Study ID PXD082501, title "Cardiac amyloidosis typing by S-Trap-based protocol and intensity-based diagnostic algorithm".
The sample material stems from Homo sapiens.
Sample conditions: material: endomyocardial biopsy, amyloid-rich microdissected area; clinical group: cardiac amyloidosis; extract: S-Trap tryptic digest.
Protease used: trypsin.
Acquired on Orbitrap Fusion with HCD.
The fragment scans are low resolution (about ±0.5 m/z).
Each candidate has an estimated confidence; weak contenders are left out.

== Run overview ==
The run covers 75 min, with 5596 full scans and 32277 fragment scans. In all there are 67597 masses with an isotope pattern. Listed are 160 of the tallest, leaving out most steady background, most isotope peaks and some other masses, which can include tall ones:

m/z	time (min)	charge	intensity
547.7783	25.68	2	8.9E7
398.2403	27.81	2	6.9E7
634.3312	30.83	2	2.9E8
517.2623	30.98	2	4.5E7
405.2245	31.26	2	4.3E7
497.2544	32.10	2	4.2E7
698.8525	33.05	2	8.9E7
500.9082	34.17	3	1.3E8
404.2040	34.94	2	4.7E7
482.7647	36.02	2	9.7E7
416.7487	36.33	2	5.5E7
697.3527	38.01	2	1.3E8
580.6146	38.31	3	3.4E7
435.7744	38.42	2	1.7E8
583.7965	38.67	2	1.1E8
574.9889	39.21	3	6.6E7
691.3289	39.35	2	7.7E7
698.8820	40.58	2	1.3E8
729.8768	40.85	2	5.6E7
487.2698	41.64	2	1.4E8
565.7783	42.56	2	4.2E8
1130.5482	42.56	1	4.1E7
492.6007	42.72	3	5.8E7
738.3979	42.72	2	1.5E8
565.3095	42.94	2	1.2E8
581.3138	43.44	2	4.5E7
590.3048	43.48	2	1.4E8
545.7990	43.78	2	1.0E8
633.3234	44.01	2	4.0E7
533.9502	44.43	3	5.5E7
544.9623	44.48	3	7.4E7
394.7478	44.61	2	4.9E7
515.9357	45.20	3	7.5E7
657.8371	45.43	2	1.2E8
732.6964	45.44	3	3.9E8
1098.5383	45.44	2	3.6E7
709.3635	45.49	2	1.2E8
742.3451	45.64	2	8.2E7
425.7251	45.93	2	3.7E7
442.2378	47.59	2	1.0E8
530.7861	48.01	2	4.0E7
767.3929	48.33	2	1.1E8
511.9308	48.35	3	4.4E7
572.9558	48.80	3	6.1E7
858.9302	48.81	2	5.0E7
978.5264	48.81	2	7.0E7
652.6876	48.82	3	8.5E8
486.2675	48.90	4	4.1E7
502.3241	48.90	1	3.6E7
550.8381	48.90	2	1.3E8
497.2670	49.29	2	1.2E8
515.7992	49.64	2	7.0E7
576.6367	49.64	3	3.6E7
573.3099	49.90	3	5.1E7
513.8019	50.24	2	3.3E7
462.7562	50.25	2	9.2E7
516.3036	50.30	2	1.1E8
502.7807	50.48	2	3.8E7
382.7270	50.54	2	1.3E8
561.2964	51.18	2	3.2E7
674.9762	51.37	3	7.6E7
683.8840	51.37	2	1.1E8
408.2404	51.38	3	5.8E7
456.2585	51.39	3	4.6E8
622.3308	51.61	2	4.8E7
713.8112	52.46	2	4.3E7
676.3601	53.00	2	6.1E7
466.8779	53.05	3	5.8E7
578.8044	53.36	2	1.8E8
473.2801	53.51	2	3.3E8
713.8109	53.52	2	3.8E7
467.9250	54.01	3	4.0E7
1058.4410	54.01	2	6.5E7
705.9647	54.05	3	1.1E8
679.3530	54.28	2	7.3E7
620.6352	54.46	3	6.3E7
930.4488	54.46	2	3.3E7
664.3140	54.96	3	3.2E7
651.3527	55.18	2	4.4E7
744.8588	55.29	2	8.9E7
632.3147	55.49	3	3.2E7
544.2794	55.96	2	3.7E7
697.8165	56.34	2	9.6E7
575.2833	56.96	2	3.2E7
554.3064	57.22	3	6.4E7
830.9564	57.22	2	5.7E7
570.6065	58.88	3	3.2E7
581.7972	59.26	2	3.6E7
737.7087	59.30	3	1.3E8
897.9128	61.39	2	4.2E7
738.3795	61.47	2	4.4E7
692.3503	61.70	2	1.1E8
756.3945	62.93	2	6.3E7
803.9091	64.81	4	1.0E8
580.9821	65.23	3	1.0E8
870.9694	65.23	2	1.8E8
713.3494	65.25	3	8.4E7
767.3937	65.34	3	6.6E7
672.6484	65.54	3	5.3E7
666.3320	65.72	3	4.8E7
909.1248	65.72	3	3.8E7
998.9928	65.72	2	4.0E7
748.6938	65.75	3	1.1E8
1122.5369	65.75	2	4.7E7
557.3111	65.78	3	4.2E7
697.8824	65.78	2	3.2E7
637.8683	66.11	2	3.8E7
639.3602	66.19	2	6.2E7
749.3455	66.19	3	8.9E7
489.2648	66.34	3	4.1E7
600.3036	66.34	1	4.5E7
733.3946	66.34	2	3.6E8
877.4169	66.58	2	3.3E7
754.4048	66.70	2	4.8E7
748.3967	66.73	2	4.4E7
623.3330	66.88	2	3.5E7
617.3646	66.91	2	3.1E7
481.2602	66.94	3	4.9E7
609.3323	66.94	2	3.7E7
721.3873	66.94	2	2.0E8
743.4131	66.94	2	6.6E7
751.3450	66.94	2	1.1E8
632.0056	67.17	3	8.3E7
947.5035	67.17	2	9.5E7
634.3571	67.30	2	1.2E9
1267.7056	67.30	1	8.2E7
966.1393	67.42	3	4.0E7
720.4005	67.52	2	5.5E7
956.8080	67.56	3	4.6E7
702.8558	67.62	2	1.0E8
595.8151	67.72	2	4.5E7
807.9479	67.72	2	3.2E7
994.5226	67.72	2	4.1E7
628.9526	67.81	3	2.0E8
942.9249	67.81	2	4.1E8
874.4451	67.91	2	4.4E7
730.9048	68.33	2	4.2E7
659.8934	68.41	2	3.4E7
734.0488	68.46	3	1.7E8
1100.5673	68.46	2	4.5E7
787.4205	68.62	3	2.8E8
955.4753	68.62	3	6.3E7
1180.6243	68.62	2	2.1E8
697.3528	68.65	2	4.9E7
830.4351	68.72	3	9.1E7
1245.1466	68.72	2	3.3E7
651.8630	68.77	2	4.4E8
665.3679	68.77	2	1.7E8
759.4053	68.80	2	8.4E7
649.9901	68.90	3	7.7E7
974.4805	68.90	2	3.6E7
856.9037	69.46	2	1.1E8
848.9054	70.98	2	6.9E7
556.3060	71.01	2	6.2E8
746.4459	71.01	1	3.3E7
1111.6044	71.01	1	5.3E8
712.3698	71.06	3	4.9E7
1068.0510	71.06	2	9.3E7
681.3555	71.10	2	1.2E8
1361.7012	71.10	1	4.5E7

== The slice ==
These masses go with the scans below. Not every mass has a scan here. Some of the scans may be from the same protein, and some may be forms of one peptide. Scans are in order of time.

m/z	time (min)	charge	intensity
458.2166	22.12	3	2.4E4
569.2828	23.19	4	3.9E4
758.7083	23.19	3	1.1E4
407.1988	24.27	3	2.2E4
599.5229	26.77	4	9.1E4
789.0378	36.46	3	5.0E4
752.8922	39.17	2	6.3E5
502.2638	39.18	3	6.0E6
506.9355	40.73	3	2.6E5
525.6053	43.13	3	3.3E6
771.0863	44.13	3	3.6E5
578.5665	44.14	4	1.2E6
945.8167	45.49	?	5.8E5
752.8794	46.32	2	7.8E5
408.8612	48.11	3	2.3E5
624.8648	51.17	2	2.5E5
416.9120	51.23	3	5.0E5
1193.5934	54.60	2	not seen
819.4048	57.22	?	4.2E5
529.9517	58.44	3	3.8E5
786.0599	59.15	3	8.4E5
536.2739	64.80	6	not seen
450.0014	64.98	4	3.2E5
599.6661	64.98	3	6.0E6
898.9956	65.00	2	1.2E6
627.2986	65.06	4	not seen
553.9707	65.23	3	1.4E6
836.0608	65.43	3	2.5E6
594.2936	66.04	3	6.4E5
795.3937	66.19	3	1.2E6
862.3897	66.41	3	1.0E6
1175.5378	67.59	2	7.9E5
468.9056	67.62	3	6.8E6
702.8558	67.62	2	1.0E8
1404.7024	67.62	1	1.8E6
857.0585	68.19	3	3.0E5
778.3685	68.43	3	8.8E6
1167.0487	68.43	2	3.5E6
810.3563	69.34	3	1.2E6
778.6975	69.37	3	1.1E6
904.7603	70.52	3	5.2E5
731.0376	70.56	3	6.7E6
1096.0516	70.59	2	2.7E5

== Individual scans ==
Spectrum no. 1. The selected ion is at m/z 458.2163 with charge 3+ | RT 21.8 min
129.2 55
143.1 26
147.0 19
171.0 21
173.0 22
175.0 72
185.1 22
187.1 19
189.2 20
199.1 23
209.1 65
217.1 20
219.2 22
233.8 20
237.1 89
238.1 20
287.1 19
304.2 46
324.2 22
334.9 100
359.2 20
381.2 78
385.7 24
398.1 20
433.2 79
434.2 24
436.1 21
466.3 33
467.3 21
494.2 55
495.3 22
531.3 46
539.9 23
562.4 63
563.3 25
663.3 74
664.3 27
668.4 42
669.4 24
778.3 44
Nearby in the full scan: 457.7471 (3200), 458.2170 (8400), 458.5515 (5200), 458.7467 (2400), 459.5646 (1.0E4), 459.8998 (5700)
Candidate peptides:
#1 HVSGITDTEEER - confident
Source protein: Myomesin-1 (MYOM1, P52179)
Fragment annotation: 175.0 -> y1, 304.2 -> y2, 433.2 -> y3, 217.1 -> y3^2+, 562.4 -> y4, 663.3 -> y5, 778.3 -> y6, 237.1 -> b2, 324.2 -> b3, 381.2 -> b4, 494.2 -> b5, 287.1 -> y2-17, 219.2 -> b2-18, 209.1 -> a2, 434.2 -> y3 isotope, 495.3 -> b5 isotope, 563.3 -> y4 isotope, 664.3 -> y5 isotope

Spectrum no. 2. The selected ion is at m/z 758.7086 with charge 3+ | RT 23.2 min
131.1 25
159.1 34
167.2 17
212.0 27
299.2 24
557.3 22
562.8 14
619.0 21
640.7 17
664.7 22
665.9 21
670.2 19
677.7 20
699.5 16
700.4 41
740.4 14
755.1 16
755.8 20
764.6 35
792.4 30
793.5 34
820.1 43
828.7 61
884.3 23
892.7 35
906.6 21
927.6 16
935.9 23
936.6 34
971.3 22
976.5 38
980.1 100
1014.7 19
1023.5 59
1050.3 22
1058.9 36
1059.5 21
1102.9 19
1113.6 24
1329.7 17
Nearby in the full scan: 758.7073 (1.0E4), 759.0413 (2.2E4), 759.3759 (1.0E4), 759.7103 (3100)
Candidate peptides:
#1 ASASSSQQQASQHALSSEVSRK - confident
Source protein: Myomesin-1 (MYOM1, P52179)
Fragment annotation: 792.4 -> y7, 976.5 -> y9, 1113.6 -> y10, 557.3 -> y10^2+, 664.7 -> y12^2+, 700.4 -> y13^2+, 764.6 -> y14^2+, 892.7 -> y16^2+, 935.9 -> y17^2+, 1058.9 -> y20^2+, 159.1 -> b2, 212.0 -> b3-18, 299.2 -> b4-18, 640.7 -> b13-18^2+, 131.1 -> a2, 828.7 -> y15^2+ or b17^2+

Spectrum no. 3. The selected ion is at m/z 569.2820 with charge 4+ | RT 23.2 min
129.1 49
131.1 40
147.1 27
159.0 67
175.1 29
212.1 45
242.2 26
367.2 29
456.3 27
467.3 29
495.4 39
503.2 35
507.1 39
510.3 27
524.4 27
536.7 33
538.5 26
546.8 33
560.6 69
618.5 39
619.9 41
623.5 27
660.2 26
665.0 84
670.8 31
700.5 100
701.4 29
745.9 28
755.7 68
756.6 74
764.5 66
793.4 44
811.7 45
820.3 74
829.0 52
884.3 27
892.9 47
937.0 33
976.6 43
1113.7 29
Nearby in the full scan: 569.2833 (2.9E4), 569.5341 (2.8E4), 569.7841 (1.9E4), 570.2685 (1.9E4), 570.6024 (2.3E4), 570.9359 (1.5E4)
The same neutral mass as scan 2, in a different charge state and at about the same time. Recurring here: scan 2's b2, y9, y10, y12^2+, y13^2+, y14^2+ and y16^2+.
Candidate peptides:
#1 ASASSSQQQASQHALSSEVSRK - probable
Source protein: Myomesin-1 (MYOM1, P52179)
Fragment annotation: 147.1 -> y1, 618.5 -> y5, 976.6 -> y9, 1113.7 -> y10, 665.0 -> y12^2+, 700.5 -> y13^2+, 467.3 -> y13^3+, 764.5 -> y14^2+, 510.3 -> y14^3+, 892.9 -> y16^2+, 159.0 -> b2, 129.1 -> y1-18, 212.1 -> b3-18, 131.1 -> a2, 884.3 -> b18-18^2+ or y16-17^2+

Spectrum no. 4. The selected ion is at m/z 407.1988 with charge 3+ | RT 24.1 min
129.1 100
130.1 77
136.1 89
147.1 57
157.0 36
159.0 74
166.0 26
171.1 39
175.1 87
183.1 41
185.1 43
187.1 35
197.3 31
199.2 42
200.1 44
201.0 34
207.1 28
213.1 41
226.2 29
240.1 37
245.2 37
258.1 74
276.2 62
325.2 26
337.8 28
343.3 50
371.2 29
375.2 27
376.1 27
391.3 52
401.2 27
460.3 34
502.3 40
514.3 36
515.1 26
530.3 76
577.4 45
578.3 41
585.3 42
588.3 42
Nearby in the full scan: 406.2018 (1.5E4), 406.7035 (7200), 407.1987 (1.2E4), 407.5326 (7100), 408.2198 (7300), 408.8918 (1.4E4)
Candidate peptides:
#1 DEREISVDEK - confident
Source protein: Myomesin-1 (MYOM1, P52179)
Fragment annotation: 147.1 -> y1, 276.2 -> y2, 391.3 -> y3, 577.4 -> y5, 245.2 -> b2, 401.2 -> b3, 530.3 -> b4

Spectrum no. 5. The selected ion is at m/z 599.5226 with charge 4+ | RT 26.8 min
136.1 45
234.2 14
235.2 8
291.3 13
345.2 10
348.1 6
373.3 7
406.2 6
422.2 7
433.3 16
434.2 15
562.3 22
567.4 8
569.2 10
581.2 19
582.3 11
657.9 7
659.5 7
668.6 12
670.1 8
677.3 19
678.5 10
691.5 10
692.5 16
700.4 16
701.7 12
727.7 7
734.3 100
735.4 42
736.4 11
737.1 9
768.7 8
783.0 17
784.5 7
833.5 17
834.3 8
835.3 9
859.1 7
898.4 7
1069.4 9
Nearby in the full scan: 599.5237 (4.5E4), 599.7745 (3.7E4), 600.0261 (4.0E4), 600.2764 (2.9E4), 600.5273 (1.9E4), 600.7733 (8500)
Candidate peptides:
#1 (fo)-HQGVMVGM(ox)GQKDSYVGDEAQSK - likely
#2 (fo)-HQGVM(ox)VGMGQKDSYVGDEAQSK - unlikely
Source protein: Actin, alpha cardiac muscle 1 (ACTC1, P68032) (or a close relative), if the peptide is right
Fragment annotation for the first candidate: 234.2 -> y2, 433.3 -> y4, 562.3 -> y5, 677.3 -> y6, 734.3 -> y7, 833.5 -> y8, 727.7 -> y13^2+, 581.2 -> b5, 291.3 -> b5^2+, 1069.4 -> b10, 700.4 -> b13^2+, 345.2 -> y3-17, 691.5 -> b13-18^2+, 422.2 -> a4, 136.1 -> imm Y, 678.5 -> y6 isotope, 735.4 -> y7 isotope, 834.3 -> y8 isotope

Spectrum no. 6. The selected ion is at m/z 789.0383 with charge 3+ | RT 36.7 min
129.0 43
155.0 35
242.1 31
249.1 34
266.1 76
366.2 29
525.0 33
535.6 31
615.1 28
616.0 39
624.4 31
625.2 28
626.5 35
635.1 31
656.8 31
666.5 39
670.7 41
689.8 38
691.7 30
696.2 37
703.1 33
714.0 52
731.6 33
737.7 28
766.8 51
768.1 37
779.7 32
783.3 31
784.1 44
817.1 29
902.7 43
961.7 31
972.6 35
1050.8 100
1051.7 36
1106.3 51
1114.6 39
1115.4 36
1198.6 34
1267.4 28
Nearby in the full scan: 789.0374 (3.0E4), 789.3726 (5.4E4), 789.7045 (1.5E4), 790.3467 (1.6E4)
Candidate peptides: no reliable match

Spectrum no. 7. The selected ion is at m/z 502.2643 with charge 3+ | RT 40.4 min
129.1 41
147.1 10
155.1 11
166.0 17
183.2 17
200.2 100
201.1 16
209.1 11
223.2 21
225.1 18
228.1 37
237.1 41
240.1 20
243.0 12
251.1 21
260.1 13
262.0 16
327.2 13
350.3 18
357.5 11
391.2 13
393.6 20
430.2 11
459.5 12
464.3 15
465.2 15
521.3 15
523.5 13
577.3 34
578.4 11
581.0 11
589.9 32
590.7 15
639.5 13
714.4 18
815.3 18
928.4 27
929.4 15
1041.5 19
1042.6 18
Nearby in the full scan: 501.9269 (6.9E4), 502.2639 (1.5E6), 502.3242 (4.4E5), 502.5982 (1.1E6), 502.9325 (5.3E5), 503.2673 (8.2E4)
Candidate peptides:
#1 NLVHIITHGEEKD - confident
Source protein: Myosin regulatory light chain 2, ventricular/cardiac muscle isoform (MYL2, P10916)
Fragment annotation: 262.0 -> y2, 391.2 -> y3, 714.4 -> y6, 815.3 -> y7, 928.4 -> y8, 1041.5 -> y9, 521.3 -> y9^2+, 589.9 -> y10^2+, 393.6 -> y10^3+, 639.5 -> y11^2+, 228.1 -> b2, 327.2 -> b3, 200.2 -> a2, 464.3 -> b4 or y12^3+, 577.3 -> b5 or y5, 929.4 -> y8 isotope

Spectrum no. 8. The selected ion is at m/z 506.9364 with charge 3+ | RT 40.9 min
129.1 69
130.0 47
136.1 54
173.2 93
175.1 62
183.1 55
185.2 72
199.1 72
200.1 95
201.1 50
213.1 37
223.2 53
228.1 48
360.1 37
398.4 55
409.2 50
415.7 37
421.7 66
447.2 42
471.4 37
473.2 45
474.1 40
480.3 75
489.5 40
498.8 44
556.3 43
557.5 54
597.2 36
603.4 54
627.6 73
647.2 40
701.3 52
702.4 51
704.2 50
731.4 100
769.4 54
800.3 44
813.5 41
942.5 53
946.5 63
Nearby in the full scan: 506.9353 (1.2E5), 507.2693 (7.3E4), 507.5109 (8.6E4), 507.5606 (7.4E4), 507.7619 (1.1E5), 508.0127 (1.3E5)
Relative to scan 7, the neutral mass is about 14.02 Da heavier. Shared peaks include that scan's b2. Moved by the same mass, divided by the ion's charge: scan 7's y8 to 942.5, y10^2+ to 597.2, y10^3+ to 398.4.
Candidate peptides:
#1 NLVHIITHGEEK(me)D - possible
#2 NLVHIITHGEEKD(me) - unlikely
#3 NLVHIITHGEE(me)KD - unlikely
#4 NLVHIITHGE(me)EKD - unlikely
Source protein: Myosin regulatory light chain 2, ventricular/cardiac muscle isoform (MYL2, P10916)
Fragment annotation for the first candidate: 942.5 -> y8, 597.2 -> y10^2+, 398.4 -> y10^3+, 228.1 -> b2, 200.1 -> a2, 415.7 -> y7^2+ or b11^3+

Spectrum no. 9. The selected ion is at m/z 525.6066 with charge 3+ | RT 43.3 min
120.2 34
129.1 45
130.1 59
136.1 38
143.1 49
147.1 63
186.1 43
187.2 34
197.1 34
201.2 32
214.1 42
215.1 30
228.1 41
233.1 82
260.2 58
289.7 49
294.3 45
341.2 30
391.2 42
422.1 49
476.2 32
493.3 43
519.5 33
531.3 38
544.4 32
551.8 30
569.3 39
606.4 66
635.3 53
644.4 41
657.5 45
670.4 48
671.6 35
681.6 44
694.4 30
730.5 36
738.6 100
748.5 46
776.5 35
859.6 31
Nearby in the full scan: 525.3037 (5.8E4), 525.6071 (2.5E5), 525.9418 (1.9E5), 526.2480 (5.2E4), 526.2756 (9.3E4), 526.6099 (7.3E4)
Candidate peptides:
#1 VNVK(me)NEEIDEMIK - likely
#2 VNVKNE(me)EIDEMIK - unlikely
#3 LNHQLEGLTFQM(ox)K - unlikely
Source protein: Myosin regulatory light chain 2, ventricular/cardiac muscle isoform (MYL2, P10916), if the peptide is right
Fragment annotation for the first candidate: 147.1 -> y1, 260.2 -> y2, 391.2 -> y3, 635.3 -> y5, 748.5 -> y6, 681.6 -> y11^2+, 738.6 -> y12^2+, 214.1 -> b2, 569.3 -> b5, 129.1 -> y1-18, 551.8 -> y9-18^2+, 186.1 -> a2

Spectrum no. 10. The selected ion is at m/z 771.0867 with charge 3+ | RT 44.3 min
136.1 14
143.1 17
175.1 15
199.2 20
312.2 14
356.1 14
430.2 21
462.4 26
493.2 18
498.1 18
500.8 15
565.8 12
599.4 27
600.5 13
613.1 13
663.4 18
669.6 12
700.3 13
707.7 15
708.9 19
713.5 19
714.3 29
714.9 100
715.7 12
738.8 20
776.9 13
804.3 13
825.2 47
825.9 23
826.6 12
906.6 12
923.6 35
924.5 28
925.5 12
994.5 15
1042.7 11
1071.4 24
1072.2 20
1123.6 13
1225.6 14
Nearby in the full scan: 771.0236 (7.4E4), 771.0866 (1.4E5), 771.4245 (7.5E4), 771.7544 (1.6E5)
Candidate peptides:
#1 VAPEEHPTLLTEAPLNPK(me)ANR - probable
Source protein: Actin, alpha cardiac muscle 1 (ACTC1, P68032) (or a close relative)
Fragment annotation: 175.1 -> y1, 599.4 -> y5, 713.5 -> y6, 826.6 -> y7, 923.6 -> y8, 462.4 -> y8^2+, 994.5 -> y9, 1123.6 -> y10, 613.1 -> y11^2+, 669.6 -> y12^2+, 776.9 -> y14^2+, 825.2 -> y15^2+, 1071.4 -> y19^2+, 199.2 -> b4^2+, 663.4 -> b6, 906.6 -> y8-17, 143.1 -> a2, 600.5 -> y5 isotope

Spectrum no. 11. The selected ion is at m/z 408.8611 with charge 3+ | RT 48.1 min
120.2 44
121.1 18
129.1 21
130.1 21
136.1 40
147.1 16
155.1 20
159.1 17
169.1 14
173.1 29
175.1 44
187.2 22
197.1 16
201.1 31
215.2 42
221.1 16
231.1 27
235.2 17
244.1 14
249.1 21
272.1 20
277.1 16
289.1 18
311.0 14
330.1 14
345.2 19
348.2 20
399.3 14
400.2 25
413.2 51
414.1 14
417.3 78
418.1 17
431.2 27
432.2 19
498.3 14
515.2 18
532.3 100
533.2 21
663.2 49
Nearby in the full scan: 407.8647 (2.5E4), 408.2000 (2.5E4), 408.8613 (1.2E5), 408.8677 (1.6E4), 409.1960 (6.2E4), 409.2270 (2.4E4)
Candidate peptides:
#1 EAFTIMDQNR - confident
Source protein: Myosin regulatory light chain 2, ventricular/cardiac muscle isoform (MYL2, P10916) (or a close relative)
Fragment annotation: 175.1 -> y1, 289.1 -> y2, 417.3 -> y3, 532.3 -> y4, 663.2 -> y5, 201.1 -> b2, 348.2 -> b3, 272.1 -> y2-17, 400.2 -> y3-17, 515.2 -> y4-17, 330.1 -> b3-18, 431.2 -> b4-18, 173.1 -> a2, 120.2 -> imm F, 418.1 -> y3 isotope, 533.2 -> y4 isotope

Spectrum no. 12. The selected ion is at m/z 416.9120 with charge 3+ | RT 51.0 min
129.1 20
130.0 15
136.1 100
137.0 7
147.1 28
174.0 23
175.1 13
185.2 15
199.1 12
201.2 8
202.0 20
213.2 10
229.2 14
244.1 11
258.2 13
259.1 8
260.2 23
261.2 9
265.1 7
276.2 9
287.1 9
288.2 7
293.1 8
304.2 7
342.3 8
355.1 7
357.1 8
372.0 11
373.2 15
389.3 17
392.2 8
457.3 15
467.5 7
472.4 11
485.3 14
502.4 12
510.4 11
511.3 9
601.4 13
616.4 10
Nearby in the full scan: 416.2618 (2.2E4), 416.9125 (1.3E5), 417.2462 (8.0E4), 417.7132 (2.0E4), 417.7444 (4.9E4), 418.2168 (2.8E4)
Candidate peptides:
#1 KDAGIYEVILK - confident
Source protein: Myomesin-1 (MYOM1, P52179)
Fragment annotation: 147.1 -> y1, 260.2 -> y2, 373.2 -> y3, 472.4 -> y4, 601.4 -> y5, 244.1 -> b2, 372.0 -> b4, 485.3 -> b5, 389.3 -> b7^2+, 129.1 -> y1-18, 287.1 -> a3, 136.1 -> imm Y

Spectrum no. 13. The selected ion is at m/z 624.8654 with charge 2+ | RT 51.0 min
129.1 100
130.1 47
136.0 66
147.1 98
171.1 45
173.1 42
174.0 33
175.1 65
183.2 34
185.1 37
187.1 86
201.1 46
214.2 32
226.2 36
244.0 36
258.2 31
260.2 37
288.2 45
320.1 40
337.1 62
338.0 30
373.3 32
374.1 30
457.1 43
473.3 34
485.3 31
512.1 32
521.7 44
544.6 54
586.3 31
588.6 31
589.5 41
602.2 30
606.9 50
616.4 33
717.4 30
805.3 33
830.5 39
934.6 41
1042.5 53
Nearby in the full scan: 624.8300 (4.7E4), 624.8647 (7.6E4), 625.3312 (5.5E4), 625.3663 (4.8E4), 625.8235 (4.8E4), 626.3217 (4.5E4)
Same neutral mass as scan 12, in a different charge state and at about the same time. Shared peaks include that scan's b2, b5, y1, y2 and y3.
Candidate peptides:
#1 KDAGIYEVILK - confident
Source protein: Myomesin-1 (MYOM1, P52179)
Fragment annotation: 147.1 -> y1, 260.2 -> y2, 373.3 -> y3, 934.6 -> y8, 244.0 -> b2, 485.3 -> b5, 129.1 -> y1-18, 226.2 -> b2-18, 136.0 -> imm Y

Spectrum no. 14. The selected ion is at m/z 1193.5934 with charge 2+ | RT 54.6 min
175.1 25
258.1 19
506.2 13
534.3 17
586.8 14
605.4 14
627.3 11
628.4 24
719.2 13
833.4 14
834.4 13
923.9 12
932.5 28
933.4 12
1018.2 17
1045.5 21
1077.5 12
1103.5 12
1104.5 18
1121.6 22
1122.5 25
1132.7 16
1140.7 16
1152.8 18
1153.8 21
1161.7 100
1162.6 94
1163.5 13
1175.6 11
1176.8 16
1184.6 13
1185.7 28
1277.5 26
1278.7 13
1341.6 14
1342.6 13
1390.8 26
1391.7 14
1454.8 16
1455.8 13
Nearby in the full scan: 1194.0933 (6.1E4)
Candidate peptides:
#1 K(me)DLYANNVLSGGTTMYP(ox)GIADR - possible
#2 K(me)DLYANNVLSGGTTM(ox)YPGIADR - unlikely
#3 KD(me)LYANNVLSGGTTM(ox)YPGIADR - unlikely
Source protein: Actin, alpha cardiac muscle 1 (ACTC1, P68032) (or a close relative)
Fragment annotation for the first candidate: 175.1 -> y1, 1140.7 -> y10, 1341.6 -> y13, 1454.8 -> y14, 258.1 -> b2, 534.3 -> b4, 605.4 -> b5, 719.2 -> b6, 833.4 -> b7, 932.5 -> b8, 1045.5 -> b9, 1132.7 -> b10, 627.3 -> y6-17, 506.2 -> a4, 1161.7 -> a11, 1122.5 -> y10-18 or y21^2+, 1184.6 -> precursor-18^2+, 933.4 -> b8 isotope, 1342.6 -> y13 isotope, 1455.8 -> y14 isotope

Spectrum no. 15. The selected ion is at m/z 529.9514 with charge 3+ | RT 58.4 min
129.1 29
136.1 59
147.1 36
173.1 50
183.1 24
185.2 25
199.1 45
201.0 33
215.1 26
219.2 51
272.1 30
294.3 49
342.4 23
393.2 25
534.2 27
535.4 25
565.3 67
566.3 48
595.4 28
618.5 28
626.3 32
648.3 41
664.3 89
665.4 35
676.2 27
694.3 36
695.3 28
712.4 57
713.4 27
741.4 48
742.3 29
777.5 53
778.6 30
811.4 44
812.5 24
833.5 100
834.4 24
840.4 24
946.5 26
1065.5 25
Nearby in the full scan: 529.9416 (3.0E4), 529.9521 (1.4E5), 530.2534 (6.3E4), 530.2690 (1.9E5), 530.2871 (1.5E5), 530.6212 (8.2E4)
Candidate peptides:
#1 ATN(deam)HSTVVLVGDVFK - probable
Source protein: Myomesin-1 (MYOM1, P52179)
Fragment annotation: 147.1 -> y1, 294.3 -> y2, 393.2 -> y3, 565.3 -> y5, 664.3 -> y6, 777.5 -> y7, 173.1 -> b2, 811.4 -> b8, 648.3 -> b13^2+, 129.1 -> y1-18, 712.4 -> b7 or b14-18^2+, 665.4 -> y6 isotope, 778.6 -> y7 isotope, 812.5 -> b8 isotope

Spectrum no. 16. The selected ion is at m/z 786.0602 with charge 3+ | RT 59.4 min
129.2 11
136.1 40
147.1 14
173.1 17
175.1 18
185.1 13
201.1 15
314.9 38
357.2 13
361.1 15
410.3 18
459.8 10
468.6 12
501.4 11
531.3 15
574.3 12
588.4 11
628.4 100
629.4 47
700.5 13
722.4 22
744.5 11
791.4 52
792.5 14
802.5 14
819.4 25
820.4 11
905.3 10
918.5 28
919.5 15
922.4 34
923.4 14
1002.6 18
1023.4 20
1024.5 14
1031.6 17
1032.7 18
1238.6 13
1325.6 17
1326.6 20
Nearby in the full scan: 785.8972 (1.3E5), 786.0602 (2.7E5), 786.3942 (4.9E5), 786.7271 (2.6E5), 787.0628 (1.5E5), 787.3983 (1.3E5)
Candidate peptides:
#1 KDLYANNVLSGGTTMYPGIADR - confident
Source protein: Actin, alpha cardiac muscle 1 (ACTC1, P68032) (or a close relative)
Fragment annotation: 175.1 -> y1, 361.1 -> y3, 531.3 -> y5, 628.4 -> y6, 314.9 -> y6^2+, 791.4 -> y7, 922.4 -> y8, 1023.4 -> y9, 1238.6 -> y12, 1325.6 -> y13, 357.2 -> b3, 819.4 -> b7, 410.3 -> b7^2+, 918.5 -> b8, 459.8 -> b8^2+, 1031.6 -> b9, 588.4 -> b11^2+, 574.3 -> b5-17, 136.1 -> imm Y, 629.4 -> y6 isotope, 792.5 -> y7 isotope, 820.4 -> b7 isotope, 919.5 -> b8 isotope, 923.4 -> y8 isotope, 1024.5 -> y9 isotope

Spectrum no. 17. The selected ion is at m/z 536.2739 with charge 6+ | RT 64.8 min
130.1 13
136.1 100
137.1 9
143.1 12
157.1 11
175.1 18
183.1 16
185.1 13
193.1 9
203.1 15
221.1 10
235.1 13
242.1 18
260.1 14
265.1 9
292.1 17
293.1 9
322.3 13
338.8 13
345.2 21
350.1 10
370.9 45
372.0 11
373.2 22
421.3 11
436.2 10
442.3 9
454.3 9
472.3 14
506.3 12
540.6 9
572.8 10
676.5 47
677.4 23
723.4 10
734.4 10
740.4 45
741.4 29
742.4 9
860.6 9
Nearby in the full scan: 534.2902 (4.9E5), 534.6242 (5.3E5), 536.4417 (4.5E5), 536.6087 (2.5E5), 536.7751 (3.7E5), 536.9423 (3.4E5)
Candidate peptides:
#1 TTGIVLDSGDGVTHNVPIYEGYALPHAIM(ox)R - probable
Source protein: Actin, alpha cardiac muscle 1 (ACTC1, P68032) (or a close relative)
Fragment annotation: 175.1 -> y1, 506.3 -> y4, 740.4 -> y6, 370.9 -> y6^2+, 572.8 -> y10^2+, 203.1 -> b2, 260.1 -> b3, 373.2 -> b4, 472.3 -> b5, 734.4 -> b15^2+, 157.1 -> y1-18, 723.4 -> y6-17, 185.1 -> b2-18, 242.1 -> b3-18, 454.3 -> b5-18, 345.2 -> a4, 322.3 -> y2 or y5^2+, 136.1 -> imm Y

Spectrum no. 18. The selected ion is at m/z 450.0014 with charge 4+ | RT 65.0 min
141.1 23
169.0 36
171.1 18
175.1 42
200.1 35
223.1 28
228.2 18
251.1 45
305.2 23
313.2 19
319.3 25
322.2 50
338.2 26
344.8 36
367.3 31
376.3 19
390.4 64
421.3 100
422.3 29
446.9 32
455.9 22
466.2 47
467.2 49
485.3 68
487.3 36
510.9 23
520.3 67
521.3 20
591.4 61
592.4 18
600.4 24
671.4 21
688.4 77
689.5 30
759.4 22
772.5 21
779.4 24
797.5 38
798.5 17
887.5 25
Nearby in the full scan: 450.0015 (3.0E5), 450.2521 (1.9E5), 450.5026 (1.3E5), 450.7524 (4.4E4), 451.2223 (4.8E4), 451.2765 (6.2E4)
Candidate peptides:
#1 HLSFPTNIQAPAVVFR - confident
Source protein: Isoform C of Fibulin-1 (FBLN1, P23142-4)
Fragment annotation: 175.1 -> y1, 322.2 -> y2, 421.3 -> y3, 520.3 -> y4, 591.4 -> y5, 688.4 -> y6, 344.8 -> y6^2+, 759.4 -> y7, 887.5 -> y8, 251.1 -> b2, 338.2 -> b3, 485.3 -> b4, 797.5 -> b7, 455.9 -> b8^2+, 305.2 -> y2-17, 671.4 -> y6-17, 467.2 -> b4-18, 779.4 -> b7-18, 446.9 -> b8-18^2+, 510.9 -> b9-18^2+, 223.1 -> a2, 422.3 -> y3 isotope, 521.3 -> y4 isotope, 592.4 -> y5 isotope, 689.5 -> y6 isotope, 798.5 -> b7 isotope

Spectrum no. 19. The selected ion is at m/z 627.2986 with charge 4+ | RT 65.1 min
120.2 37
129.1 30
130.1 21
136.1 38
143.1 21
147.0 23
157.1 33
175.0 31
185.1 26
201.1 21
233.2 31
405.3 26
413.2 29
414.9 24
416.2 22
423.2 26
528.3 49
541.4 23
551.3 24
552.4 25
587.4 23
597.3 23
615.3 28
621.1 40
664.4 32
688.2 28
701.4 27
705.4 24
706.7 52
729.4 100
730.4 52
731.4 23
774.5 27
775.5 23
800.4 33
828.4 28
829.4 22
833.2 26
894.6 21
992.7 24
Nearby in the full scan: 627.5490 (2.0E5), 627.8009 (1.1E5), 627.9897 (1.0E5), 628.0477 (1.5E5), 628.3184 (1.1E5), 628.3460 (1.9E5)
Candidate peptides:
#1 RAGGAN(deam)SNVFSM(ox)FEQTQIQEFK - probable
Source protein: Myosin regulatory light chain 2, ventricular/cardiac muscle isoform (MYL2, P10916)
Fragment annotation: 147.0 -> y1, 423.2 -> y3, 551.3 -> y4, 664.4 -> y5, 143.1 -> b3^2+, 413.2 -> b5, 528.3 -> b6, 615.3 -> b7, 729.4 -> b8, 828.4 -> b9, 414.9 -> b9^2+, 405.3 -> y3-18, 774.5 -> y6-18, 597.3 -> b7-18, 800.4 -> a9, 129.1 -> a1 or y1-18, 120.2 -> imm F, 730.4 -> b8 isotope

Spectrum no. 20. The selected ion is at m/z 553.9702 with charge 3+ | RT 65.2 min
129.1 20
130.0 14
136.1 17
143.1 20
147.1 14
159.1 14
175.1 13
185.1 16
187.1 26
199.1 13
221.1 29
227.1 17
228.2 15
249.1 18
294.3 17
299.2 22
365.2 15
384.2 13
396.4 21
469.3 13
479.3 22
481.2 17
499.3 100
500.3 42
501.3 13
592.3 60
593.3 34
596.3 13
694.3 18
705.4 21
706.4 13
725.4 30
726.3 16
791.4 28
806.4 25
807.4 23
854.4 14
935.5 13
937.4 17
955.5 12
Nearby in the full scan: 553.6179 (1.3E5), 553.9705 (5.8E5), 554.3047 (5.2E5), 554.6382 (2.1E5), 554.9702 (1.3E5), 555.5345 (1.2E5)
Candidate peptides: no confident match

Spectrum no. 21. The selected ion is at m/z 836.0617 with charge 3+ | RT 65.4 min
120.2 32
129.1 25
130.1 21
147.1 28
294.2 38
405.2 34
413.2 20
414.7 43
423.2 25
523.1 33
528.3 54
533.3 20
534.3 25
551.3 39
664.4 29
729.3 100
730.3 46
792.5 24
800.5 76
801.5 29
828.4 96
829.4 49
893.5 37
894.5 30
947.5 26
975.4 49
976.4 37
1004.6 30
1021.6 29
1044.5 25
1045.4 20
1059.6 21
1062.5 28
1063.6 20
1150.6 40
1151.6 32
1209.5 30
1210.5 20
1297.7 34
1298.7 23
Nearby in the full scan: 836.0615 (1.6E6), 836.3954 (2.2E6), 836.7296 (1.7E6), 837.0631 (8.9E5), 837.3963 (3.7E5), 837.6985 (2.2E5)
Same neutral mass as scan 19, in a different charge state and at about the same time. Recurring here: scan 19's b6, b8, b9, b9^2+, y1, y3, y4 and y5.
Candidate peptides:
#1 RAGGAN(deam)SNVFSM(ox)FEQTQIQEFK - probable
#2 RAGGANSN(deam)VFSM(ox)FEQTQIQEFK - unlikely
Source protein: Myosin regulatory light chain 2, ventricular/cardiac muscle isoform (MYL2, P10916)
Fragment annotation for the first candidate: 147.1 -> y1, 294.2 -> y2, 423.2 -> y3, 551.3 -> y4, 664.4 -> y5, 792.5 -> y6, 893.5 -> y7, 1021.6 -> y8, 1150.6 -> y9, 1297.7 -> y10, 413.2 -> b5, 528.3 -> b6, 729.3 -> b8, 828.4 -> b9, 414.7 -> b9^2+, 975.4 -> b10, 1062.5 -> b11, 1209.5 -> b12, 405.2 -> y3-18, 533.3 -> y4-18, 534.3 -> y4-17, 1004.6 -> y8-17, 1044.5 -> b11-18, 947.5 -> a10, 129.1 -> a1 or y1-18, 120.2 -> imm F, 730.3 -> b8 isotope, 829.4 -> b9 isotope, 976.4 -> b10 isotope, 1045.4 -> b11-18 isotope, 1063.6 -> b11 isotope, 1151.6 -> y9 isotope, 1210.5 -> b12 isotope, 1298.7 -> y10 isotope

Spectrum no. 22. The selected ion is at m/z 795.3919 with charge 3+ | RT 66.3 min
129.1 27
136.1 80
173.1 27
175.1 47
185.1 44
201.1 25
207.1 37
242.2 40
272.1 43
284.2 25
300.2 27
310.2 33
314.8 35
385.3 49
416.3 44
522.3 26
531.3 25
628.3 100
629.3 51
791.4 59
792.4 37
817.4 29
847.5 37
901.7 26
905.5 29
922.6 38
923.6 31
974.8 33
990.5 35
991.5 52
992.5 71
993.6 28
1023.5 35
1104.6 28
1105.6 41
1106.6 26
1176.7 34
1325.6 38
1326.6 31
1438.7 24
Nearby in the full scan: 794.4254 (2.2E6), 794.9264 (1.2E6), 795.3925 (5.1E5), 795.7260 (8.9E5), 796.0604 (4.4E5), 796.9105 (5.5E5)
Compared with scan 16, this peptide measures about 28.00 Da heavier. The peaks in common include scan 16's y1, y5, y6, y6^2+, y7, y8, y9 and y13. Moved by the same mass: scan 16's b3 to 385.3, b7 to 847.5.
Candidate peptides:
#1 (fo)-KDLYANNVLSGGTTMYPGIADR - likely
Source protein: Actin, alpha cardiac muscle 1 (ACTC1, P68032) (or a close relative), if the peptide is right
Fragment annotation: 175.1 -> y1, 531.3 -> y5, 628.3 -> y6, 314.8 -> y6^2+, 791.4 -> y7, 922.6 -> y8, 1023.5 -> y9, 1325.6 -> y13, 1438.7 -> y14, 272.1 -> b2, 385.3 -> b3, 310.2 -> b5^2+, 847.5 -> b7, 1105.6 -> b21^2+, 905.5 -> y8-17, 817.4 -> y16-18^2+, 129.1 -> a1, 136.1 -> imm Y, 629.3 -> y6 isotope, 792.4 -> y7 isotope, 1326.6 -> y13 isotope

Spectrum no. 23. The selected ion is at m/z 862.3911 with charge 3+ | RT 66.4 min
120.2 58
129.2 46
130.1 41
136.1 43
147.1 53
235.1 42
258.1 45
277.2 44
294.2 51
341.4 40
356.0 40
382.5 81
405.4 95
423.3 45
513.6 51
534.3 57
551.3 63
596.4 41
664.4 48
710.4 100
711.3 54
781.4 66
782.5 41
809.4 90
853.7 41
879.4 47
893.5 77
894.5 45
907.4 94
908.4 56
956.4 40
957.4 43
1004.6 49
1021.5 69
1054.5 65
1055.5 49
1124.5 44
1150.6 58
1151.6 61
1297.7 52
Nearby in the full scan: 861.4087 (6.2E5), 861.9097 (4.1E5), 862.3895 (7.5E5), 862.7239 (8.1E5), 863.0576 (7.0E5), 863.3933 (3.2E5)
Relative to scan 19, this peptide measures about 78.99 Da heavier. The peaks in common include scan 19's y1, y3, y4 and y5. Moved by the same mass: that scan's b9 to 907.4.
Candidate peptides:
#1 RAGGANS(ph)NVFSM(ox)FEQTQIQEFK - probable
Source protein: Myosin regulatory light chain 2, ventricular/cardiac muscle isoform (MYL2, P10916)
Fragment annotation: 147.1 -> y1, 294.2 -> y2, 423.3 -> y3, 551.3 -> y4, 664.4 -> y5, 893.5 -> y7, 1021.5 -> y8, 1150.6 -> y9, 1297.7 -> y10, 907.4 -> b9, 1054.5 -> b10, 710.4 -> b8-98, 809.4 -> b9-98, 405.4 -> b9-98^2+, 956.4 -> b10-98, 129.2 -> a1 or y1-18, 120.2 -> imm F, 711.3 -> b8-98 isotope, 894.5 -> y7 isotope, 908.4 -> b9 isotope, 1055.5 -> b10 isotope

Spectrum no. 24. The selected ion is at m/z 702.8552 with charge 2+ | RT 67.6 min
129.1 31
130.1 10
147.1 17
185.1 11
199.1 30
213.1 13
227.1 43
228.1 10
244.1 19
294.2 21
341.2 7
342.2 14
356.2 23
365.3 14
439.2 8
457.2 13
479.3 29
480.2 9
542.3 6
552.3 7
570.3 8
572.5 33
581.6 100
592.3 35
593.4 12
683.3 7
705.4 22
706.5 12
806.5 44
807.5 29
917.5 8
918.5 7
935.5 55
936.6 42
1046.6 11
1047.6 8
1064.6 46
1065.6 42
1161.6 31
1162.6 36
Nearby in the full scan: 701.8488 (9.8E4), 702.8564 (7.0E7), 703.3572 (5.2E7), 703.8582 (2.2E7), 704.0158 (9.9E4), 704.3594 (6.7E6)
Candidate peptides:
#1 GADPEETILNAFK - confident
Source protein: Myosin regulatory light chain 2, ventricular/cardiac muscle isoform (MYL2, P10916)
Fragment annotation: 147.1 -> y1, 294.2 -> y2, 365.3 -> y3, 479.3 -> y4, 592.3 -> y5, 705.4 -> y6, 806.5 -> y7, 935.5 -> y8, 1064.6 -> y9, 1161.6 -> y10, 581.6 -> y10^2+, 129.1 -> b2, 244.1 -> b3, 341.2 -> b4, 917.5 -> y8-18, 1046.6 -> y9-18, 683.3 -> b7-17, 480.2 -> y4 isotope, 593.4 -> y5 isotope, 706.5 -> y6 isotope, 807.5 -> y7 isotope, 936.6 -> y8 isotope

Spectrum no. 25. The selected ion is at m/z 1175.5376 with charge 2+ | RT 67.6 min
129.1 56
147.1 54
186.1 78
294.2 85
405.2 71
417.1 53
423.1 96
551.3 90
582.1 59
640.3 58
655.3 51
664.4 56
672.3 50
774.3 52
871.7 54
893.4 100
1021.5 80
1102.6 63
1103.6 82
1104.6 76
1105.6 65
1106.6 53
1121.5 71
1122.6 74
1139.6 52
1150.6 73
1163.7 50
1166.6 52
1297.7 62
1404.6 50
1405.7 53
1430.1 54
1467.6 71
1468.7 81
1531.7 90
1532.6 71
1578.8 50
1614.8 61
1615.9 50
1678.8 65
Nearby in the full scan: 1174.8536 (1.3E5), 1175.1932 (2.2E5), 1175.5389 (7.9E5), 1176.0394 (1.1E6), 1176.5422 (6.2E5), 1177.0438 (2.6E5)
Relative to scan 21, this peptide measures about 156.10 Da lighter. Shared peaks include scan 21's y2, y3, y4, y5, y7, y8, y9 and y10. Shifted by that mass: scan 21's b9 to 672.3 (b8 here).
Candidate peptides:
#1 AGGAN(deam)SNVFSM(ox)FEQTQIQEFK - likely
#2 AGGANSN(deam)VFSM(ox)FEQTQIQEFK - unlikely
Source protein: Myosin regulatory light chain 2, ventricular/cardiac muscle isoform (MYL2, P10916)
Fragment annotation for the first candidate: 147.1 -> y1, 294.2 -> y2, 423.1 -> y3, 551.3 -> y4, 664.4 -> y5, 893.4 -> y7, 1021.5 -> y8, 1150.6 -> y9, 1297.7 -> y10, 1531.7 -> y12, 1678.8 -> y13, 186.1 -> b3, 672.3 -> b8, 655.3 -> b8-17, 129.1 -> b2 or y1-18, 1166.6 -> precursor-18^2+, 1532.6 -> y12 isotope

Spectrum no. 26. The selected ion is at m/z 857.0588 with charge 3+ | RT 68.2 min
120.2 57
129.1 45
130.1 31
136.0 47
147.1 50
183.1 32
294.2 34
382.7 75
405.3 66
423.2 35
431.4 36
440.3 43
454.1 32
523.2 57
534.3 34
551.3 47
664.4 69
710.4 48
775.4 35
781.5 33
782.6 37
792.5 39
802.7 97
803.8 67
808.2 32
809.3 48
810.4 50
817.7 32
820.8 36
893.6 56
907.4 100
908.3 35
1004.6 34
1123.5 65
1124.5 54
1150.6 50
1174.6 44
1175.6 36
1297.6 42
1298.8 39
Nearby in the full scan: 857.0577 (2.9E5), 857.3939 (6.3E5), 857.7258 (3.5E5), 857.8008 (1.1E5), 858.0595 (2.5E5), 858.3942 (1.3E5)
Compared with scan 23, this peptide measures about 16.00 Da lighter. The peaks in common include that scan's y1, y2, y3, y4, y5, y7, y9 and y10.
Candidate peptides:
#1 RAGGANS(ph)NVFSMFEQTQIQEFK - probable
Source protein: Myosin regulatory light chain 2, ventricular/cardiac muscle isoform (MYL2, P10916)
Fragment annotation: 147.1 -> y1, 294.2 -> y2, 423.2 -> y3, 551.3 -> y4, 664.4 -> y5, 792.5 -> y6, 893.6 -> y7, 1150.6 -> y9, 1297.6 -> y10, 808.2 -> b8, 907.4 -> b9, 454.1 -> b9^2+, 809.3 -> b9-98, 1174.6 -> b12-98, 129.1 -> a1 or y1-18, 710.4 -> b13^2+ or b8-98, 120.2 -> imm F, 908.3 -> b9 isotope, 1175.6 -> b12-98 isotope, 1298.8 -> y10 isotope

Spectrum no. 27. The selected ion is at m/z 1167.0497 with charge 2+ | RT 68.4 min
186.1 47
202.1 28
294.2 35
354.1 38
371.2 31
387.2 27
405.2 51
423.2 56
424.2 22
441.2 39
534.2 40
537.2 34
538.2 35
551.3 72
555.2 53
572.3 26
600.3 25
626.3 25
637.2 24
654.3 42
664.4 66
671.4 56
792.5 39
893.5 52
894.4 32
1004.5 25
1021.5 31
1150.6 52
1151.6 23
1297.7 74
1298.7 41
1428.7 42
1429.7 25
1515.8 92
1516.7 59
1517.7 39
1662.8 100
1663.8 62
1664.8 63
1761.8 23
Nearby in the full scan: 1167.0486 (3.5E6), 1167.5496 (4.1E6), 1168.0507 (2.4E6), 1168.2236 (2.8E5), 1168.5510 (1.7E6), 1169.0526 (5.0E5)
Against scan 26, this peptide measures about 236.07 Da lighter. Shared peaks include scan 26's y2, y3, y4, y5, y6, y7, y9 and y10. Moved by the same mass: that scan's b8 to 572.3 (b7 here), b9 to 671.4 (b8 here).
Candidate peptides:
#1 AGGANSNVFSMFEQTQIQEFK - confident
Source protein: Myosin regulatory light chain 2, ventricular/cardiac muscle isoform (MYL2, P10916)
Fragment annotation: 294.2 -> y2, 423.2 -> y3, 551.3 -> y4, 664.4 -> y5, 792.5 -> y6, 893.5 -> y7, 1021.5 -> y8, 1150.6 -> y9, 1297.7 -> y10, 1428.7 -> y11, 1515.8 -> y12, 1662.8 -> y13, 1761.8 -> y14, 186.1 -> b3, 371.2 -> b5, 572.3 -> b7, 671.4 -> b8, 405.2 -> y3-18, 1004.5 -> y8-17, 354.1 -> b5-17, 441.2 -> b6-17, 555.2 -> b7-17, 654.3 -> b8-17, 424.2 -> y3 isotope, 894.4 -> y7 isotope, 1151.6 -> y9 isotope, 1298.7 -> y10 isotope, 1429.7 -> y11 isotope, 1516.7 -> y12 isotope, 1663.8 -> y13 isotope

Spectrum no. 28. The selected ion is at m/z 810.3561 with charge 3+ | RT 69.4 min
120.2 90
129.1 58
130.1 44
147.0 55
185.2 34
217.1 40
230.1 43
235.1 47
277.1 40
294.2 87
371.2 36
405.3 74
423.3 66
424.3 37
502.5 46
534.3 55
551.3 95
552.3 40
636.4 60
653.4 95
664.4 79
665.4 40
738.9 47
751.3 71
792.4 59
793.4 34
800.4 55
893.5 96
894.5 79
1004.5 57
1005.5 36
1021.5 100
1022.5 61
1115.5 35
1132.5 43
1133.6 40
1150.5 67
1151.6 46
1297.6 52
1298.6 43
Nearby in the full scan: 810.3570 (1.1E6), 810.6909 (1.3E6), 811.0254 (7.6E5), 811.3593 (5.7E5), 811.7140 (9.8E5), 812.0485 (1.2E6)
Relative to scan 23, this peptide measures about 156.11 Da lighter. The peaks in common include that scan's y2, y3, y4, y5, y7, y8, y9 and y10. Moved by the same mass: scan 23's b9 to 751.3 (b8 here).
Candidate peptides:
#1 AGGANS(ph)NVFSM(ox)FEQTQIQEFK - likely
#2 AGGANSNVFS(ph)M(ox)FEQTQIQEFK - unlikely
Source protein: Myosin regulatory light chain 2, ventricular/cardiac muscle isoform (MYL2, P10916)
Fragment annotation for the first candidate: 147.0 -> y1, 294.2 -> y2, 423.3 -> y3, 551.3 -> y4, 664.4 -> y5, 792.4 -> y6, 893.5 -> y7, 1021.5 -> y8, 1150.5 -> y9, 1297.6 -> y10, 371.2 -> b5, 751.3 -> b8, 653.4 -> b8-98, 800.4 -> b9-98, 129.1 -> b2 or y1-18, 1132.5 -> b11 or y9-18, 120.2 -> imm F, 552.3 -> y4 isotope, 665.4 -> y5 isotope, 793.4 -> y6 isotope, 1022.5 -> y8 isotope, 1151.6 -> y9 isotope, 1298.6 -> y10 isotope

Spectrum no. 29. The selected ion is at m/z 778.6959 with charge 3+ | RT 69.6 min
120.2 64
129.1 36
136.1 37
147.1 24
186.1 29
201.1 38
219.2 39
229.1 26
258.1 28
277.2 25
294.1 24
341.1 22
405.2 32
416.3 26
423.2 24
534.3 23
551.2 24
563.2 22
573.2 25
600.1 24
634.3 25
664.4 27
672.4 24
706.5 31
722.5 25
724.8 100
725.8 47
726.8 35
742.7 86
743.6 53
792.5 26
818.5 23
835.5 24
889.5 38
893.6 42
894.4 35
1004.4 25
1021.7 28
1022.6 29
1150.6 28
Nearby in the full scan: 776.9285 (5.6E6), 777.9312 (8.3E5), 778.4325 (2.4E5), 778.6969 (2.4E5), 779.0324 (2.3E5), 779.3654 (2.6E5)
Compared with scan 27, this peptide measures about 0.98 Da heavier. Recurring here: that scan's y2, y3, y4, y5, y6, y7, y8 and y9.
Candidate peptides:
#1 AGGANSN(deam)VFSMFEQTQIQEFK - possible
#2 AGGAN(deam)SNVFSMFEQTQIQEFK - possible
Source protein: Myosin regulatory light chain 2, ventricular/cardiac muscle isoform (MYL2, P10916)
Fragment annotation for the first candidate: 147.1 -> y1, 294.1 -> y2, 423.2 -> y3, 551.2 -> y4, 664.4 -> y5, 792.5 -> y6, 893.6 -> y7, 1021.7 -> y8, 1150.6 -> y9, 129.1 -> b2, 186.1 -> b3, 573.2 -> b7, 672.4 -> b8, 277.2 -> y2-17, 405.2 -> y3-18, 534.3 -> y4-17, 120.2 -> imm F

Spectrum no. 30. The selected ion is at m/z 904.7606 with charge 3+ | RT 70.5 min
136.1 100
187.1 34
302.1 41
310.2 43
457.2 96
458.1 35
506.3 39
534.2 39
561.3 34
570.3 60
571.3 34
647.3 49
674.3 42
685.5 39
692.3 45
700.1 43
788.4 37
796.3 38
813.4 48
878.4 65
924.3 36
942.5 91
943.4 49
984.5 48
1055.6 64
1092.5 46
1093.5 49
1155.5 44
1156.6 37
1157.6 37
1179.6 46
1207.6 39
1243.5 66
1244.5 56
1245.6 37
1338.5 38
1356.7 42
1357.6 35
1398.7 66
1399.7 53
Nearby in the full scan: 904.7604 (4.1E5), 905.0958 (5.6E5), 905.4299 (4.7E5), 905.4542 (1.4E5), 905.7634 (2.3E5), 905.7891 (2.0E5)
Candidate peptides:
#1 AADGTYILN(deam)GDYTLSTLEQDIM(ox)YK - probable
Source protein: A disintegrin and metalloproteinase with thrombospondin motifs 1 (ADAMTS1, Q9UHI8)
Fragment annotation: 310.2 -> y2, 457.2 -> y3, 570.3 -> y4, 685.5 -> y5, 813.4 -> y6, 942.5 -> y7, 1055.6 -> y8, 1156.6 -> y9, 1243.5 -> y10, 1356.7 -> y11, 692.3 -> b7, 1092.5 -> b11, 561.3 -> b6-18, 674.3 -> b7-18, 136.1 -> imm Y, 458.1 -> y3 isotope, 943.4 -> y7 isotope, 1244.5 -> y10 isotope, 1357.6 -> y11 isotope

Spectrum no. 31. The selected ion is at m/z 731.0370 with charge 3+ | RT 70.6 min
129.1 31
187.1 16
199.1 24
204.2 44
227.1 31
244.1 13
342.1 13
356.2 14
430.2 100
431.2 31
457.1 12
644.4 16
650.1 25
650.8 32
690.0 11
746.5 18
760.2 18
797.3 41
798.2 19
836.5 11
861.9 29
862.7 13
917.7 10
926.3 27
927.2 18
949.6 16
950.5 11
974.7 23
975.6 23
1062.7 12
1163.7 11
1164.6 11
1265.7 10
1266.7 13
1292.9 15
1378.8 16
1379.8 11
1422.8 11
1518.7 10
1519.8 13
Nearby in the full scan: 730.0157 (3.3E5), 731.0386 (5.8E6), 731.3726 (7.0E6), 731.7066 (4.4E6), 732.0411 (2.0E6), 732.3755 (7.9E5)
Candidate peptides:
#1 GADPEETILNAFK(me)VFDPEGK - unlikely
#2 GADPEETILNAFKVFD(me)PEGK - unlikely
Source protein: Myosin regulatory light chain 2, ventricular/cardiac muscle isoform (MYL2, P10916), if the peptide is right
Fragment annotation for the first candidate: 204.2 -> y2, 430.2 -> y4, 1265.7 -> y11, 1378.8 -> y12, 690.0 -> y12^2+, 746.5 -> y13^2+, 797.3 -> y14^2+, 861.9 -> y15^2+, 974.7 -> y17^2+, 650.1 -> y17^3+, 129.1 -> b2, 244.1 -> b3, 187.1 -> y2-17, 926.3 -> y16^2+ or b9, 431.2 -> y4 isotope, 1379.8 -> y12 isotope

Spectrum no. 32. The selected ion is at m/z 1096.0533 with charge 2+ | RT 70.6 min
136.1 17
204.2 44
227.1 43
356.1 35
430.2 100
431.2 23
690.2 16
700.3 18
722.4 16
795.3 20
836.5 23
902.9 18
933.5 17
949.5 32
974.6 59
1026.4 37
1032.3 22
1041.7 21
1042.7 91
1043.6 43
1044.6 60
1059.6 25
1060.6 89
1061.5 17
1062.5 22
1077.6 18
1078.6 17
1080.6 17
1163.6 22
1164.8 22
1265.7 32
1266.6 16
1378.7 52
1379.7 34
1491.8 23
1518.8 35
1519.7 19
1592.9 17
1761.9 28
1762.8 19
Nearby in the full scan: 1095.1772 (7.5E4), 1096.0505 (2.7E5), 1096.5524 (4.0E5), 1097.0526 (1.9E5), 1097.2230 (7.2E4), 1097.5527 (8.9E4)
Against scan 24, this peptide measures about 786.40 Da heavier. Moved by the same mass: scan 24's y1 to 933.5 (y8 here), y2 to 1080.6 (y9 here), y4 to 1265.7 (y11 here), y5 to 1378.7 (y12 here), y6 to 1491.8 (y13 here).
Candidate peptides:
#1 GADPEETILNAFK(me)VFDPEGK - likely
#2 GADPEETILNAFKVFD(me)PEGK - unlikely
Source protein: Myosin regulatory light chain 2, ventricular/cardiac muscle isoform (MYL2, P10916)
Fragment annotation for the first candidate: 204.2 -> y2, 430.2 -> y4, 933.5 -> y8, 1080.6 -> y9, 1265.7 -> y11, 1378.7 -> y12, 690.2 -> y12^2+, 1491.8 -> y13, 1592.9 -> y14, 974.6 -> y17^2+, 1032.3 -> y18^2+, 700.3 -> b7, 1761.9 -> b16, 1062.5 -> y9-18, 795.3 -> b8-18, 431.2 -> y4 isotope, 1266.6 -> y11 isotope, 1379.7 -> y12 isotope, 1762.8 -> b16 isotope

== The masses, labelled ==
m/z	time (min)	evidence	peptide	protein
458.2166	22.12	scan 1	HVSGITDTEEER	MYOM1
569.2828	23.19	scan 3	ASASSSQQQASQHALSSEVSRK	MYOM1
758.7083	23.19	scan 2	ASASSSQQQASQHALSSEVSRK	MYOM1
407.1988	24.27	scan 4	DEREISVDEK	MYOM1
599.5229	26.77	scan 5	(fo)-HQGVMVGM(ox)GQKDSYVGDEAQSK (uncertain)	ACTC1 (or a close relative), if the peptide is right
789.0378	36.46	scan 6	not assigned	-
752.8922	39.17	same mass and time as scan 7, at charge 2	NLVHIITHGEEKD	MYL2
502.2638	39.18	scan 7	NLVHIITHGEEKD	MYL2
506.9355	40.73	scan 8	NLVHIITHGEEK(me)D (site uncertain)	MYL2
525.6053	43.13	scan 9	VNVK(me)NEEIDEMIK (uncertain)	MYL2, if the peptide is right
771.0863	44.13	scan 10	VAPEEHPTLLTEAPLNPK(me)ANR	ACTC1 (or a close relative)
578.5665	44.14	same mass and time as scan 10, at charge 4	VAPEEHPTLLTEAPLNPK(me)ANR	ACTC1 (or a close relative)
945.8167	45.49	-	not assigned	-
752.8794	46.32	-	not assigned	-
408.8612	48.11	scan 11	EAFTIMDQNR	MYL2 (or a close relative)
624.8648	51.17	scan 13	KDAGIYEVILK	MYOM1
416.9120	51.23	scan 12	KDAGIYEVILK	MYOM1
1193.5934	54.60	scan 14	K(me)DLYANNVLSGGTTMYP(ox)GIADR (site uncertain)	ACTC1 (or a close relative)
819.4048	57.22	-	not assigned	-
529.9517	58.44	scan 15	ATN(deam)HSTVVLVGDVFK	MYOM1
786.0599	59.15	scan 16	KDLYANNVLSGGTTMYPGIADR	ACTC1 (or a close relative)
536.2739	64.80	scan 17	TTGIVLDSGDGVTHNVPIYEGYALPHAIM(ox)R	ACTC1 (or a close relative)
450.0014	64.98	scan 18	HLSFPTNIQAPAVVFR	FBLN1
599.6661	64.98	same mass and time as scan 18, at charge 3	HLSFPTNIQAPAVVFR	FBLN1
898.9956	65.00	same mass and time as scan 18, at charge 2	HLSFPTNIQAPAVVFR	FBLN1
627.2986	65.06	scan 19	RAGGAN(deam)SNVFSM(ox)FEQTQIQEFK	MYL2
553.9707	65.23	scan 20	not assigned	-
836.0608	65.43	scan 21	RAGGAN(deam)SNVFSM(ox)FEQTQIQEFK (site uncertain)	MYL2
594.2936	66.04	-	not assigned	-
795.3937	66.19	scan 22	(fo)-KDLYANNVLSGGTTMYPGIADR (uncertain)	ACTC1 (or a close relative), if the peptide is right
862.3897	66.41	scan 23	RAGGANS(ph)NVFSM(ox)FEQTQIQEFK	MYL2
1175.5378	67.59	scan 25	AGGAN(deam)SNVFSM(ox)FEQTQIQEFK (site uncertain)	MYL2
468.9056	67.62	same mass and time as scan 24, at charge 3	GADPEETILNAFK	MYL2
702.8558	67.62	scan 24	GADPEETILNAFK	MYL2
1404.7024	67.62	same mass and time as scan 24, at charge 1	GADPEETILNAFK	MYL2
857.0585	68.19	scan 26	RAGGANS(ph)NVFSMFEQTQIQEFK	MYL2
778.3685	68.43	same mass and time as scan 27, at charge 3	AGGANSNVFSMFEQTQIQEFK	MYL2
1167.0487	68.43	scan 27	AGGANSNVFSMFEQTQIQEFK	MYL2
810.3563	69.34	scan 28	AGGANS(ph)NVFSM(ox)FEQTQIQEFK (site uncertain)	MYL2
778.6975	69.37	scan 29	AGGANSN(deam)VFSMFEQTQIQEFK (site uncertain)	MYL2
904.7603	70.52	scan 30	AADGTYILN(deam)GDYTLSTLEQDIM(ox)YK	ADAMTS1
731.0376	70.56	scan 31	GADPEETILNAFK(me)VFDPEGK (only a guess)	MYL2, if the peptide is right
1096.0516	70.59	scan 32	GADPEETILNAFK(me)VFDPEGK (site uncertain)	MYL2

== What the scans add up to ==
- Scans 1, 2, 3, 4, 12, 13 and 15: 5 peptides of Myomesin-1 (MYOM1, P52179). These scans cover residues 64-85, 147-158, 1325-1339, 1394-1403 and 1421-1431 of its 1685 residues.
- Scans 7, 8, 11, 19, 21, 23, 24, 25, 26, 27, 28, 29 and 32: 6 peptides of Myosin regulatory light chain 2, ventricular/cardiac muscle isoform (MYL2, P10916). These scans cover residues 9-40, 92-111 and 154-166 of its 166 residues. 1 of the peptides could also come from a close relative. Scans 9 and 31 may belong here too.
- Scans 10, 14, 16 and 17: 3 peptides of Actin, alpha cardiac muscle 1 (ACTC1, P68032). These scans cover residues 98-118, 150-179 and 293-314 of its 377 residues. Each could also come from a close relative. Scans 5 and 22 may belong here too.